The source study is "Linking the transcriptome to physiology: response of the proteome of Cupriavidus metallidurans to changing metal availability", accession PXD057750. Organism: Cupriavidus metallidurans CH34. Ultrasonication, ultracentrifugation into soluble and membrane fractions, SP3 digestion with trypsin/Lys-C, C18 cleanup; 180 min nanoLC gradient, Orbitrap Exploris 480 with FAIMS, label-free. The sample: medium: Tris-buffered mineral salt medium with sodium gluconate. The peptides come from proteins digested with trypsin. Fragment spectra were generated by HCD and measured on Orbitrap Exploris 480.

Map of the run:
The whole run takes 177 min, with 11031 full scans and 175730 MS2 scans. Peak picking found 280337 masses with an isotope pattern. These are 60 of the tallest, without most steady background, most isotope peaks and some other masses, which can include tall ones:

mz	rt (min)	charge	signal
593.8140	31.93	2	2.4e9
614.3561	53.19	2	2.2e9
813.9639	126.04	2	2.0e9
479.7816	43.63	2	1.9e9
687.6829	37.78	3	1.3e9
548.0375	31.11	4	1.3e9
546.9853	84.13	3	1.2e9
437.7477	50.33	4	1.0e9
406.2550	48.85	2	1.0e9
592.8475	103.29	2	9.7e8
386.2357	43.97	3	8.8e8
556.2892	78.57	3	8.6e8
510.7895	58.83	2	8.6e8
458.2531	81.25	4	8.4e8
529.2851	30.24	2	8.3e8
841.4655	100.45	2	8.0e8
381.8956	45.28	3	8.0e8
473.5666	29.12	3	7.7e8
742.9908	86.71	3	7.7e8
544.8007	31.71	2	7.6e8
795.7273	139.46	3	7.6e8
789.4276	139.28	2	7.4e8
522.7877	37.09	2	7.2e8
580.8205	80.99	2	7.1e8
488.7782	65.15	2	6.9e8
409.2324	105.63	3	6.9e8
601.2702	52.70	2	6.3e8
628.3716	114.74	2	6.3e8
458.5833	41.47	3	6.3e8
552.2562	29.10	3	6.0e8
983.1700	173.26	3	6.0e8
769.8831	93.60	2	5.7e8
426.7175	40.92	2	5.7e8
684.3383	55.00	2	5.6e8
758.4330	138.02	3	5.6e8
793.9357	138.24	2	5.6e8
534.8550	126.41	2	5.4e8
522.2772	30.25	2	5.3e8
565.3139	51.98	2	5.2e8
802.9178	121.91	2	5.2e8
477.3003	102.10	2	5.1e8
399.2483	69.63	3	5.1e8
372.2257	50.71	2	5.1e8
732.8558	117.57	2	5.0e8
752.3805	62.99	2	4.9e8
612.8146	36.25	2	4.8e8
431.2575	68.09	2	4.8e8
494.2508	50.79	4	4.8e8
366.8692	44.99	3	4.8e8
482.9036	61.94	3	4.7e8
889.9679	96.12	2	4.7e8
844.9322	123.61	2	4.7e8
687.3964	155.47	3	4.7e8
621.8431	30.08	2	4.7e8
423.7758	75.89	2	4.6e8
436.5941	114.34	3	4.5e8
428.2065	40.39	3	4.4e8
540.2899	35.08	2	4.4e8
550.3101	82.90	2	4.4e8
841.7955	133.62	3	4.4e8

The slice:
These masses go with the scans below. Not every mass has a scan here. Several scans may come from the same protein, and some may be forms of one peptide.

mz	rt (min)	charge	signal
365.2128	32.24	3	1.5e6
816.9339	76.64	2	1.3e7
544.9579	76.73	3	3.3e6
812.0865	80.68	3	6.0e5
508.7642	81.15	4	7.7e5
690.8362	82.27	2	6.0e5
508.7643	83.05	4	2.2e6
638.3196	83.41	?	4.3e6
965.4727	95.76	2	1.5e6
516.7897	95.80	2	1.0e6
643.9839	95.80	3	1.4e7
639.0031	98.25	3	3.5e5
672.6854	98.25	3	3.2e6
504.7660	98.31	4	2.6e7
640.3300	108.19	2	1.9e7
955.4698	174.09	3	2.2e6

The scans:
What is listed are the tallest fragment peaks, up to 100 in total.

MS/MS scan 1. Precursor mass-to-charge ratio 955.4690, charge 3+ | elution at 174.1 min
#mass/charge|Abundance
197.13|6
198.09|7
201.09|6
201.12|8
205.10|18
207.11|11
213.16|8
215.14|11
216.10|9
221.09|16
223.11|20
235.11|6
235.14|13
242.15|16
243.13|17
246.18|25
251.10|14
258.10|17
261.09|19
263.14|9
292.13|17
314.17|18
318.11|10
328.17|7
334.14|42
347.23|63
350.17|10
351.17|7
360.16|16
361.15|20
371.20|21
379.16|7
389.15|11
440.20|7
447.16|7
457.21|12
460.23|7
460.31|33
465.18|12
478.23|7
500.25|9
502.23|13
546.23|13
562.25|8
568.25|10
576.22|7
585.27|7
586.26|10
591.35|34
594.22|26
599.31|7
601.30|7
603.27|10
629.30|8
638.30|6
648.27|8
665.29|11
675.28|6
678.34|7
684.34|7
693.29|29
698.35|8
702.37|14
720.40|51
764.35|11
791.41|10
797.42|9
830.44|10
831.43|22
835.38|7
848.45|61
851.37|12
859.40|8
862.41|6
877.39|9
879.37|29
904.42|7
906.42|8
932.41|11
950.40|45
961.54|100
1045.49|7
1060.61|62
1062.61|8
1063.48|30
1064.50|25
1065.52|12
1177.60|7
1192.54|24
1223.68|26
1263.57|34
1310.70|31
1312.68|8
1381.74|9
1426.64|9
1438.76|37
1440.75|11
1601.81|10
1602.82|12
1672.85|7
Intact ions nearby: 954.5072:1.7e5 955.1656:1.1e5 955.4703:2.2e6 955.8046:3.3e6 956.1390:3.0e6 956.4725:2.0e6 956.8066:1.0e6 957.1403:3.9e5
What it could be:
  FGEMEVWALEAYGASYVLQEMLTVK, probability 0.99
From: DNA-directed RNA polymerase subunit beta (rpoB, Q1LI20)
Peak identities: int LT-H2O (197.13), int GAS-H2O (198.09), int EA (201.09), int TV (201.12), b2 (205.10), int AY-CO (207.11), int VL (213.16), int LT (215.14), int GAS (216.10), int YG (221.09), int SY-CO (223.11), int AY (235.11), int YV-CO (235.14), int LQ (242.15), int LE (243.13), y2 (246.18), int SY (251.10), int EM (261.09), int YV (263.14), int AYG (292.13), int ALE (314.17), int GEM (318.11), b3 (334.14), y3 (347.23), int SYV (350.17), int MEV (360.16), int YGAS (379.16), int QEM (389.15), y4 (460.31), b4 (465.18), int WALE (500.25), int LQEM (502.23), b5-H2O (576.22), y5 (591.35), b5 (594.22), a6 (665.29), b6-H2O (675.28), b6 (693.29), y6 (720.40), y7-H2O (830.44), y7-NH3 (831.43), y7 (848.45), a7 (851.37), b7 (879.37), b8 (950.40), y8 (961.54), b9-H2O (1045.49), y9 (1060.61), b9 (1063.48), b10 (1192.54), y10 (1223.68), b11 (1263.57), y11 (1310.70), y12 (1381.74), b12 (1426.64), y13 (1438.76), y14 (1601.81), y15 (1672.85)

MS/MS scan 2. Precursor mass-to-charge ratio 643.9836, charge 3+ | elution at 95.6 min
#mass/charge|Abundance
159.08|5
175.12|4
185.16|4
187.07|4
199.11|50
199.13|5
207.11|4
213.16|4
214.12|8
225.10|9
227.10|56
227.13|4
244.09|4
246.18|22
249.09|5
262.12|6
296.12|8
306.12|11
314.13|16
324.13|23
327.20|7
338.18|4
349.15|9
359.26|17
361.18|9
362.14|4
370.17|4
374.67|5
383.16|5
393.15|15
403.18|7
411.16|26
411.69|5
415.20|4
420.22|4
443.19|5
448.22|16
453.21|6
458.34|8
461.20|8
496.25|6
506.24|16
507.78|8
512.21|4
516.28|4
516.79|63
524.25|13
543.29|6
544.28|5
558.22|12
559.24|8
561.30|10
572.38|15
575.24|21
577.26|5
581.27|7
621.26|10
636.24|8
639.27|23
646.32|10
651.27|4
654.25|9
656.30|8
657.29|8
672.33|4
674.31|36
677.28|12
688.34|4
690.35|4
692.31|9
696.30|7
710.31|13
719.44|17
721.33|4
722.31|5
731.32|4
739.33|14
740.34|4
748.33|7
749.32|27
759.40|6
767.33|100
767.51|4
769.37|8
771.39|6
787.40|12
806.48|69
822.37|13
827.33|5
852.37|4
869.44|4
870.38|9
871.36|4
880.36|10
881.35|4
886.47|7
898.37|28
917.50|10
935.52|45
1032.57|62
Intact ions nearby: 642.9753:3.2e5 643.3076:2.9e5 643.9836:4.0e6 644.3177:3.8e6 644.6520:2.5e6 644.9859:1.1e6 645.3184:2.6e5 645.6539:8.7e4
What it could be:
  GEHSIDAGMPESFNVLVK, probability 0.99
From: DNA-directed RNA polymerase subunit beta (rpoB, Q1LI20)
Peak identities: a2 (159.08), int VL-CO (185.16), b2 (187.07), int PE-CO (199.11), int VL (213.16), int NV (214.12), int HS (225.10), int PE (227.10), int DAG (244.09), y2 (246.18), int FN (262.12), int PES-H2O (296.12), b3-H2O (306.12), int PES (314.13), b3 (324.13), int NVL (327.20), int HSI (338.18), int SFN (349.15), y3 (359.26), int FNV (361.18), a4 (383.16), b4-H2O (393.15), b4 (411.16), int SFNV (448.22), int HSID (453.21), y4 (458.34), int PESF (461.20), a5 (496.25), b5-H2O (506.24), y9-H2O^2 (507.78), y9^2 (516.79), b5 (524.25), y5 (572.38), int PESFN (575.24), b6-H2O (621.26), b6 (639.27), int PESFNV (674.31), b7-H2O (692.31), b7 (710.31), y6 (719.44), b8-H2O (749.32), b8 (767.33), y7 (806.48), a9 (870.38), b9-H2O (880.36), b9 (898.37), y8-H2O (917.50), y8 (935.52), y9 (1032.57)

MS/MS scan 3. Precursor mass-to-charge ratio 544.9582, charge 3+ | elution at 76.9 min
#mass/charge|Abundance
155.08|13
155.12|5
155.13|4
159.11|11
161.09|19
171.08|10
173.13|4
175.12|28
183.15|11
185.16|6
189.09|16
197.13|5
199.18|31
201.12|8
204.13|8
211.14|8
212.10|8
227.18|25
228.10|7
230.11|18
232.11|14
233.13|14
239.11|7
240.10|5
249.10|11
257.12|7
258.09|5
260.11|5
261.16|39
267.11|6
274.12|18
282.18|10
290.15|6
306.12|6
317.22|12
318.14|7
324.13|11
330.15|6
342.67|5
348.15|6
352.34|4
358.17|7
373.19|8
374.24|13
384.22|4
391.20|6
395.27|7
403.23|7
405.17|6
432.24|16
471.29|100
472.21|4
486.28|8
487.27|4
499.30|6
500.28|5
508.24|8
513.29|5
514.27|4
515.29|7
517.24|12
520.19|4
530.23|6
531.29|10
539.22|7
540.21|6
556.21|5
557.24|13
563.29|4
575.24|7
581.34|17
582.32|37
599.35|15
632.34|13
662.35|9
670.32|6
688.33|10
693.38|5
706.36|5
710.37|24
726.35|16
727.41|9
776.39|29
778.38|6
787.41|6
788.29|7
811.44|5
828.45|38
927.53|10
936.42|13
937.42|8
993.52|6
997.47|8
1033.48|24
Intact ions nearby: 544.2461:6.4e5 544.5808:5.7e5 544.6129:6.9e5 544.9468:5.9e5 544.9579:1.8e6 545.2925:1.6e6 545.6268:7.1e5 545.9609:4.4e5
What it could be:
  STGPYSLVTQQPLGGK, probability 0.99
From: DNA-directed RNA polymerase subunit beta (rpoB, Q1LI20)
Peak identities: a2 (161.09), b2-H2O (171.08), b2 (189.09), y2 (204.13), b3-H2O (228.10), y3 (261.16), int GPY (318.14), int PYS-H2O (330.15), int PYS (348.15), int TQQ (358.17), y4 (374.24), int GPYS (405.17), y5 (471.29), b6-H2O (575.24), y6-NH3 (582.32), y6 (599.35), b7-H2O (688.33), y7 (727.41), y8-NH3 (811.44), y8 (828.45), y9 (927.53)

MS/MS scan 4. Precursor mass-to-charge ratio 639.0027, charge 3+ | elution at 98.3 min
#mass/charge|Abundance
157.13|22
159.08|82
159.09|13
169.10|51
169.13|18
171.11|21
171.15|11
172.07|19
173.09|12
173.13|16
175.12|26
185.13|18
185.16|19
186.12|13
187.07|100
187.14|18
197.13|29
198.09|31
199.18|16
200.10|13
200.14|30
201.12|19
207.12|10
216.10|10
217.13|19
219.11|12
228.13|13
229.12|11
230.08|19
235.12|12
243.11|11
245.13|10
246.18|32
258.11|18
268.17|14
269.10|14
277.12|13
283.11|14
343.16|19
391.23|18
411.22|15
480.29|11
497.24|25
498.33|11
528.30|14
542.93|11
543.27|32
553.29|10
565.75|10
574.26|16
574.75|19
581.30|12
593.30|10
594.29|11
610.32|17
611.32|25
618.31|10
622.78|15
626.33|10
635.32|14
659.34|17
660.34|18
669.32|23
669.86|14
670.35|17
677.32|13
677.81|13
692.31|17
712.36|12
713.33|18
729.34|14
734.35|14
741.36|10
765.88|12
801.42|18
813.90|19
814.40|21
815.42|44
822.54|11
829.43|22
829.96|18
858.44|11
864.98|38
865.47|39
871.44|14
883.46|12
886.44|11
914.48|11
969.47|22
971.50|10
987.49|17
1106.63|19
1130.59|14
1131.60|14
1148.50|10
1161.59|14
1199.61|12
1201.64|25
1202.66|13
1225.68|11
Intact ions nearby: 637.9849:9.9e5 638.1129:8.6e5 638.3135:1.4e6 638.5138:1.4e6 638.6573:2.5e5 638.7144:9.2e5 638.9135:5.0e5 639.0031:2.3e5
What it could be:
  GEAFERPVTLGVMHMLK, probability 0.99
From: DNA-directed RNA polymerase subunit beta (rpoB, Q1LI20)
Peak identities: a2 (159.08), b2 (187.07), b3 (258.11), y3 (391.23), y4 (528.30), y5 (659.34), y7 (815.42), a8 (858.44), y15^2 (864.98), b8 (886.44), b9-H2O (969.47), b9 (987.49), y11 (1225.68)

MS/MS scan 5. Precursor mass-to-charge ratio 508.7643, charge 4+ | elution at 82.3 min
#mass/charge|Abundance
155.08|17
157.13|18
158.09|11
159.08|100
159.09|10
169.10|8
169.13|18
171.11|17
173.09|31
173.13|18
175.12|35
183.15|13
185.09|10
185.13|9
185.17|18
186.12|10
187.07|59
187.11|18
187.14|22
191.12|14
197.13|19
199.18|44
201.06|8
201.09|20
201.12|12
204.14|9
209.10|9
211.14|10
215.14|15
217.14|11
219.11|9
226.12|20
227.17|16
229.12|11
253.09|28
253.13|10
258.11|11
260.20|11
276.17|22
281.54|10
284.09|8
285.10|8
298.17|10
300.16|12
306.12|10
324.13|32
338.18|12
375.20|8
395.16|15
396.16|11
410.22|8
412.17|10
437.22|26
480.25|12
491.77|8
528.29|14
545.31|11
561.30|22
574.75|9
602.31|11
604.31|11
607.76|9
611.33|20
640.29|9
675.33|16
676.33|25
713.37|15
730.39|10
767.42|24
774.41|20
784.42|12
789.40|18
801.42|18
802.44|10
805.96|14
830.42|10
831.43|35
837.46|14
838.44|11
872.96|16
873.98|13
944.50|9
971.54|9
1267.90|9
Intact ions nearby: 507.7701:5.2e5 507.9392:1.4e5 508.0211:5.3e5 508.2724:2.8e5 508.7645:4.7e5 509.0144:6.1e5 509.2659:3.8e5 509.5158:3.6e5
What it could be:
  TGEAFERPVTLGVM[+15.9949]HMLK, probability 0.85
  TGEAFERPVTLGVMHM[+15.9949]LK, probability 0.15
From: DNA-directed RNA polymerase subunit beta (rpoB, Q1LI20)
Peak identities (best match): b2 (159.08), y2 (260.20), y4 (528.29), y5 (675.33), y6 (774.41), y7 (831.43), y14^2 (837.46), y15^2 (872.96), y8 (944.50)

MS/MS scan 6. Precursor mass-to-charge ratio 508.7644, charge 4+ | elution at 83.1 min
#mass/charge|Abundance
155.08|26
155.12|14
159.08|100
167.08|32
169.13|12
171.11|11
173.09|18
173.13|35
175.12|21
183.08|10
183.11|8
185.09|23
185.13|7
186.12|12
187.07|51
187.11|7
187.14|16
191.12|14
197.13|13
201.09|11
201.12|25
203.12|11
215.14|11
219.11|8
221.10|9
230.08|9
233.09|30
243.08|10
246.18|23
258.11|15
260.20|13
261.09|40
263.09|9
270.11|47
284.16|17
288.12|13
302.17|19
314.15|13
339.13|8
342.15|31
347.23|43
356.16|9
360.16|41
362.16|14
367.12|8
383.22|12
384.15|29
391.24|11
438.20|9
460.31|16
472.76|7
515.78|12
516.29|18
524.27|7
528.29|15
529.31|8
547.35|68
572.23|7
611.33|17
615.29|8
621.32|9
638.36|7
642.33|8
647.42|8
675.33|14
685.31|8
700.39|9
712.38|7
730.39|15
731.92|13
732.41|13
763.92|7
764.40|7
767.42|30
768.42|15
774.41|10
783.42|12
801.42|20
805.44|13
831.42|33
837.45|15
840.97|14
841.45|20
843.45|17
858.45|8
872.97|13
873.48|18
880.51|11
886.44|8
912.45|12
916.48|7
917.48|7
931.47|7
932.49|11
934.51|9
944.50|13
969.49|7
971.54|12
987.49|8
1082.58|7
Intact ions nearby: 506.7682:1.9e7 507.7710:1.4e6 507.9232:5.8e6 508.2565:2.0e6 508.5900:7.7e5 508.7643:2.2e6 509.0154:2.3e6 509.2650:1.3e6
Same precursor as scan 5. Shared peaks include scan 5's y2, y4, y5, y6, y7, y8, y14^2 and y15^2.
What it could be:
  TGEAFERPVTLGVM[+15.9949]HMLK, probability 0.98
From: DNA-directed RNA polymerase subunit beta (rpoB, Q1LI20)
Peak identities: b2 (159.08), int GEA (258.11), y2 (260.20), b3-H2O (270.11), b3 (288.12), y3 (391.24), y8^2 (472.76), y4 (528.29), y5-CH4SO (611.33), b12-NH3^2 (621.32), y5 (675.33), y13-CH4SO^2 (731.92), y13^2 (763.92), y7-CH4SO (767.42), y6 (774.41), y14-CH4SO^2 (805.44), y7 (831.42), y14^2 (837.45), y15-CH4SO^2 (840.97), y15^2 (872.97), y15^2 13C (873.48), y8-CH4SO (880.51), y8 (944.50), b9-H2O (969.49), b9 (987.49)

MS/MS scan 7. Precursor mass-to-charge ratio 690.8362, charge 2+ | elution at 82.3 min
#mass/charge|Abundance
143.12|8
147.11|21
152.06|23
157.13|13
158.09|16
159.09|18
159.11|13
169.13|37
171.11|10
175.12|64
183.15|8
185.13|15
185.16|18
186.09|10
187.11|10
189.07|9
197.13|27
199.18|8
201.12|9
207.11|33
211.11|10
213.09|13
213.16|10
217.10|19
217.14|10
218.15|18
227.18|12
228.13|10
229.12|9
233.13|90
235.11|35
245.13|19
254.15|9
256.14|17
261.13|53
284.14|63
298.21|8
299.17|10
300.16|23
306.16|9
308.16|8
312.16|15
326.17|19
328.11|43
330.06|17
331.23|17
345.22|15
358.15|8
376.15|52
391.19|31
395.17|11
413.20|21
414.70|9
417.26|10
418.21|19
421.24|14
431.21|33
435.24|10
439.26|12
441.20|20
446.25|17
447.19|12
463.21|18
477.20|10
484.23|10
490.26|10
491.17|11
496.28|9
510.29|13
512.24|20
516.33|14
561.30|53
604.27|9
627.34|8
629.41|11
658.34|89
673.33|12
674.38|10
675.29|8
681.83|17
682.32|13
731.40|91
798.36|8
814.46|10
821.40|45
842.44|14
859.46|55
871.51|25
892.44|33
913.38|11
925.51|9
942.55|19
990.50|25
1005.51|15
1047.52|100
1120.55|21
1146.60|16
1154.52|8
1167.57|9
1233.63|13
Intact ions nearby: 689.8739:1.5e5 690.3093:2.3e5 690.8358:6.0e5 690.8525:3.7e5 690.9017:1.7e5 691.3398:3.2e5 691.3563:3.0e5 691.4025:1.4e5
What it could be:
  M[+15.9949]LDLAYPDDIAK, probability 0.99
From: DNA-directed RNA polymerase subunit beta (rpoB, Q1LI20)
Peak identities: y1 (147.11), b2-CH4SO (197.13), y2-NH3 (201.12), y2 (218.15), a2 (233.13), b2 (261.13), int DLA (300.16), b3-CH4SO (312.16), int PDD (328.11), y3 (331.23), b3 (376.15), int PDDI (441.20), int AYPD (447.19), int YPDD (491.17), b5-CH4SO (496.28), y6 (658.34), precursor-H2O^2 (681.83), precursor-NH3^2 (682.32), y7 (821.40), y8 (892.44), y9 (1005.51), y10 (1120.55), y11 (1233.63)
Likely also present: FSVGMQGIAVSER [z=2] - y1 (175.12), b2 (235.11), b4 (391.19), y4 (490.26), y5 (561.30), y6 (674.38), y7 (731.40), y8 (859.46), b10 (990.50), y10 (1047.52)

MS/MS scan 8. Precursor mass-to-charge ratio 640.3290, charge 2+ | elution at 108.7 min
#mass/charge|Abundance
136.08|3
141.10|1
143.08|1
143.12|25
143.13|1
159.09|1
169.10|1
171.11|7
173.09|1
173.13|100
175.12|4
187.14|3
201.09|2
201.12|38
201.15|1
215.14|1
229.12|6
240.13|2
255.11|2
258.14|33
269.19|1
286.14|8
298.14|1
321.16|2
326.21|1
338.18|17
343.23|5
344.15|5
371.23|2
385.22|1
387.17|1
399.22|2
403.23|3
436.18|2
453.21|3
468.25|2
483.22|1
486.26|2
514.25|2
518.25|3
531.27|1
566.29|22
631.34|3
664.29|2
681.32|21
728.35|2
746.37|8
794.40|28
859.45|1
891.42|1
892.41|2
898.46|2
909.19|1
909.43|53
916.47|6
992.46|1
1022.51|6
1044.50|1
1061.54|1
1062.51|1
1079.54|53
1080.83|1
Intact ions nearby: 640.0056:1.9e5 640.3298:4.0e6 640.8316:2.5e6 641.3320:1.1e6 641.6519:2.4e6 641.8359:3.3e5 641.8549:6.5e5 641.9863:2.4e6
What it could be:
  SLGIDIDLDRY, probability 0.99
From: DNA-directed RNA polymerase subunit beta (rpoB, Q1LI20)
Peak identities: imm. Y (136.08), int LG-CO (143.12), int LG (171.11), a2 (173.13), b2 (201.12), int ID (229.12), b3-H2O (240.13), b3 (258.14), int GID (286.14), y2-NH3 (321.16), y2 (338.18), a4 (343.23), int DID (344.15), b4 (371.23), int LDR (385.22), int LGID (399.22), y3-NH3 (436.18), y3 (453.21), b5-H2O (468.25), b5 (486.26), y9-H2O^2 (531.27), y4 (566.29), y5-NH3 (664.29), y5 (681.32), y6 (794.40), y7-H2O (891.42), y7-NH3 (892.41), y7 (909.43), y8 (1022.51), y9-NH3 (1062.51), y9 (1079.54)

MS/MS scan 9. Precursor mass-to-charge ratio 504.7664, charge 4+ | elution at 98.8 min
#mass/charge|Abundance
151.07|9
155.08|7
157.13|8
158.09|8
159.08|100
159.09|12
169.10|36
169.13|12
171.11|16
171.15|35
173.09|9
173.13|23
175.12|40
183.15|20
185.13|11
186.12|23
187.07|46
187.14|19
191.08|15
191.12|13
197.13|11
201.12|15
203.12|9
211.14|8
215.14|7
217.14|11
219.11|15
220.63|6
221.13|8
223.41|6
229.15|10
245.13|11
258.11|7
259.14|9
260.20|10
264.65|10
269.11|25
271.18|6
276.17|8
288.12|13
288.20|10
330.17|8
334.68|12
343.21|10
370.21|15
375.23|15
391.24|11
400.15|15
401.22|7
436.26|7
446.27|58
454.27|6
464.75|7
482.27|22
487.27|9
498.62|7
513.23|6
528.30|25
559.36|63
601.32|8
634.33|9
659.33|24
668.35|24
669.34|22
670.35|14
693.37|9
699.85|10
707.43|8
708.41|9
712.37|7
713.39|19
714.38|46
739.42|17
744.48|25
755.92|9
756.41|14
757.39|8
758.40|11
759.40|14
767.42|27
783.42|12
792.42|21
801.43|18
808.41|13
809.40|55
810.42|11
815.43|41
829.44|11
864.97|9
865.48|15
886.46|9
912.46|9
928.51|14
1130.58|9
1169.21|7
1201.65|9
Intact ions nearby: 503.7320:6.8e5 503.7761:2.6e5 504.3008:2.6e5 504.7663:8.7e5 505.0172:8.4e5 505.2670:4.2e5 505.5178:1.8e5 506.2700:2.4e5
Relative to scan 5, the neutral mass is about 15.99 Da lighter. Shared peaks include scan 5's b2, y2 and y4. Moved by the same mass, divided by the ion's charge: that scan's y5 to 659.33, y6 to 758.40, y7 to 815.43, y8 to 928.51, y15^2 to 864.97.
What it could be:
  TGEAFERPVTLGVMHMLK, probability 0.99
From: DNA-directed RNA polymerase subunit beta (rpoB, Q1LI20)
Peak identities: b2 (159.08), int GEA (258.11), y2 (260.20), y4^2 (264.65), b3 (288.12), y5^2 (330.17), y3 (391.24), int MHM (400.15), int LGVM (401.22), y8^2 (464.75), int ERPV (482.27), int MHML (513.23), y4 (528.30), b11^2 (601.32), y5 (659.33), b13-H2O^2 (670.35), y13^2 (755.92), y6 (758.40), y7 (815.43), y14^2 (829.44), y15^2 (864.97), y15^2 13C (865.48), y8 (928.51)

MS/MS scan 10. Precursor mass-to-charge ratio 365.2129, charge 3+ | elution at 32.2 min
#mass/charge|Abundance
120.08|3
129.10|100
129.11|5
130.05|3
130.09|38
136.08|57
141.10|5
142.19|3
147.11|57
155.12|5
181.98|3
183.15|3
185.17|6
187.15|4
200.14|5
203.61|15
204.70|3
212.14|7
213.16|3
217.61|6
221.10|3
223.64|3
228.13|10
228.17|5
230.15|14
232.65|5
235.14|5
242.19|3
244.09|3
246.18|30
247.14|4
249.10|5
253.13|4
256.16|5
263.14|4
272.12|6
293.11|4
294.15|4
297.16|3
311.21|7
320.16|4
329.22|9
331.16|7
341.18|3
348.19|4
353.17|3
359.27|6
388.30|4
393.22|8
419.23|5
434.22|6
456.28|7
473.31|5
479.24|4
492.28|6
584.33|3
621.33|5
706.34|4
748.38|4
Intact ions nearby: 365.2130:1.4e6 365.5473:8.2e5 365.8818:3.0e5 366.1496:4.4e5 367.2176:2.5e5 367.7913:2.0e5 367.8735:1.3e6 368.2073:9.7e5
What it could be:
  TKVYENIVK, probability 0.99
From: DNA-directed RNA polymerase subunit beta (rpoB, Q1LI20)
Peak identities: y1-H2O (129.10), y1-NH3 (130.09), imm. Y (136.08), y1 (147.11), int IV-CO (185.17), int NI-CO (200.14), b2-H2O (212.14), int IV (213.16), int NI (228.13), y2-H2O (228.17), b2 (230.15), int VY-CO (235.14), int EN (244.09), y2 (246.18), int VY (263.14), int YE (293.11), b3-H2O (311.21), b3 (329.22), y3 (359.27), y4-NH3 (456.28), y4 (473.31), b4 (492.28), y5-H2O (584.33), b5 (621.33), y6-NH3 (748.38)

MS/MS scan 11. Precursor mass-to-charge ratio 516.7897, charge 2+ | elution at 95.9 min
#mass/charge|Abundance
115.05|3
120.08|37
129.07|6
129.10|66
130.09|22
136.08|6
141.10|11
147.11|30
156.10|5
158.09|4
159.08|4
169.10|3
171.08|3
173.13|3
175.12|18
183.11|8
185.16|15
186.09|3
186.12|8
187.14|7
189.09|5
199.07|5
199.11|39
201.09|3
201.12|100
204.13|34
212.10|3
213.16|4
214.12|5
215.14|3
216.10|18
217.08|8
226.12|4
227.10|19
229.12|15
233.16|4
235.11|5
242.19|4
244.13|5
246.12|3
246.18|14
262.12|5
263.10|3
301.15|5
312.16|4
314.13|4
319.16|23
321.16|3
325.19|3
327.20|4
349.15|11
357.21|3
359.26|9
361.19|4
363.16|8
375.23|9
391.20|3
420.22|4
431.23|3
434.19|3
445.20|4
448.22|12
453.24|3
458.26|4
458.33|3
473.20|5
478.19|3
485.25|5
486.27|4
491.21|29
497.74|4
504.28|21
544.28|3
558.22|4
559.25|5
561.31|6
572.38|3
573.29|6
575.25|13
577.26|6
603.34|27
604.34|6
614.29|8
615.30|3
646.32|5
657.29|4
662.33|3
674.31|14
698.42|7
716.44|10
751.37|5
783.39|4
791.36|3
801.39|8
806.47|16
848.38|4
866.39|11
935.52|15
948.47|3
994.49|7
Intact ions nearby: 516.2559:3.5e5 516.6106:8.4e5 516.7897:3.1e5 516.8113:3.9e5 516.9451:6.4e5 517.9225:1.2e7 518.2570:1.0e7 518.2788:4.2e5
Against scan 2, this peptide measures about 897.36 Da lighter. The two peak together, so the shorter may have broken off the longer in the ion source. Shared peaks include scan 2's y2, y3, y4, y5, y7 and y8.
What it could be:
  PESFNVLVK, probability 0.99
From: DNA-directed RNA polymerase subunit beta (rpoB, Q1LI20)
Peak identities: imm. F (120.08), y1-H2O (129.10), y1-NH3 (130.09), y1 (147.11), a2 (199.11), b2 (227.10), y2 (246.18), b3 (314.13), int NVL (327.20), int SFN (349.15), y3 (359.26), int FNV (361.19), int SFNV (448.22), y4 (458.33), int ESFN (478.19), b5-NH3 (558.22), y5 (572.38), b5 (575.25), a6 (646.32), b6-NH3 (657.29), b6 (674.31), y7 (806.47), y8 (935.52)

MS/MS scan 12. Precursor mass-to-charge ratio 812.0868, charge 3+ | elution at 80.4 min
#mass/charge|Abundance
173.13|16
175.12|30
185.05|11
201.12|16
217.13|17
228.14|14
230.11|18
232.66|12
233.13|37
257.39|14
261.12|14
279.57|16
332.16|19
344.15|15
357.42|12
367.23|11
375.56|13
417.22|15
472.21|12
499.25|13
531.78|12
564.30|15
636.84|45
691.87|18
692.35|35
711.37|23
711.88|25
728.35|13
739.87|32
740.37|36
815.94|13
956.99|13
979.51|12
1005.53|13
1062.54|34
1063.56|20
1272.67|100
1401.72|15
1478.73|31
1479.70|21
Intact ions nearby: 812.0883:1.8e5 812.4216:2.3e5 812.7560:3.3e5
What it could be:
  STGPYSLVTQQPLGGK[+57.0215]AQFGGQR, probability 0.40
  anything else, probability 0.60
From: DNA-directed RNA polymerase subunit beta (rpoB, Q1LI20), if the peptide is right
Peak identities: y1 (175.12), int LGG (228.14), y4 (417.22), y10^2 (531.78), y5 (564.30), y12^2 (636.84), y6 (692.35), y9 (1005.53), y10 (1062.54), y12 (1272.67)

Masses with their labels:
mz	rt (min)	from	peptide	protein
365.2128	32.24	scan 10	TKVYENIVK	rpoB
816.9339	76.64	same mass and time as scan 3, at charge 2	STGPYSLVTQQPLGGK	rpoB
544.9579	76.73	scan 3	STGPYSLVTQQPLGGK	rpoB
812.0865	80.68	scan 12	STGPYSLVTQQPLGGK[+57.0215]AQFGGQR (only a guess)	rpoB, if the peptide is right
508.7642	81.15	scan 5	TGEAFERPVTLGVM[+15.9949]HMLK (site uncertain)	rpoB
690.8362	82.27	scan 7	M[+15.9949]LDLAYPDDIAK	rpoB
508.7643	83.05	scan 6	TGEAFERPVTLGVM[+15.9949]HMLK	rpoB
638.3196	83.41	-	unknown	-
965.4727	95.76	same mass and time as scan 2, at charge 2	GEHSIDAGMPESFNVLVK	rpoB
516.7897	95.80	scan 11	PESFNVLVK	rpoB
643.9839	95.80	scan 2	GEHSIDAGMPESFNVLVK	rpoB
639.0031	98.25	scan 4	GEAFERPVTLGVMHMLK	rpoB
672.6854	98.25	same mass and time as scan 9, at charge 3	TGEAFERPVTLGVMHMLK	rpoB
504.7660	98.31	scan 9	TGEAFERPVTLGVMHMLK	rpoB
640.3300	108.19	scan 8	SLGIDIDLDRY	rpoB
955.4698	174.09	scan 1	FGEMEVWALEAYGASYVLQEMLTVK	rpoB

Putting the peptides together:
- Scans 1, 2, 3, 4, 5, 6, 7, 8, 9, 10 and 11: 9 peptides of DNA-directed RNA polymerase subunit beta (rpoB, Q1LI20). These scans cover residues 1214-1225, 1243-1260, 1273-1288, 1296-1320, 1328-1354 and 1358-1368 of its 1368 residues. Scan 12 may belong here too.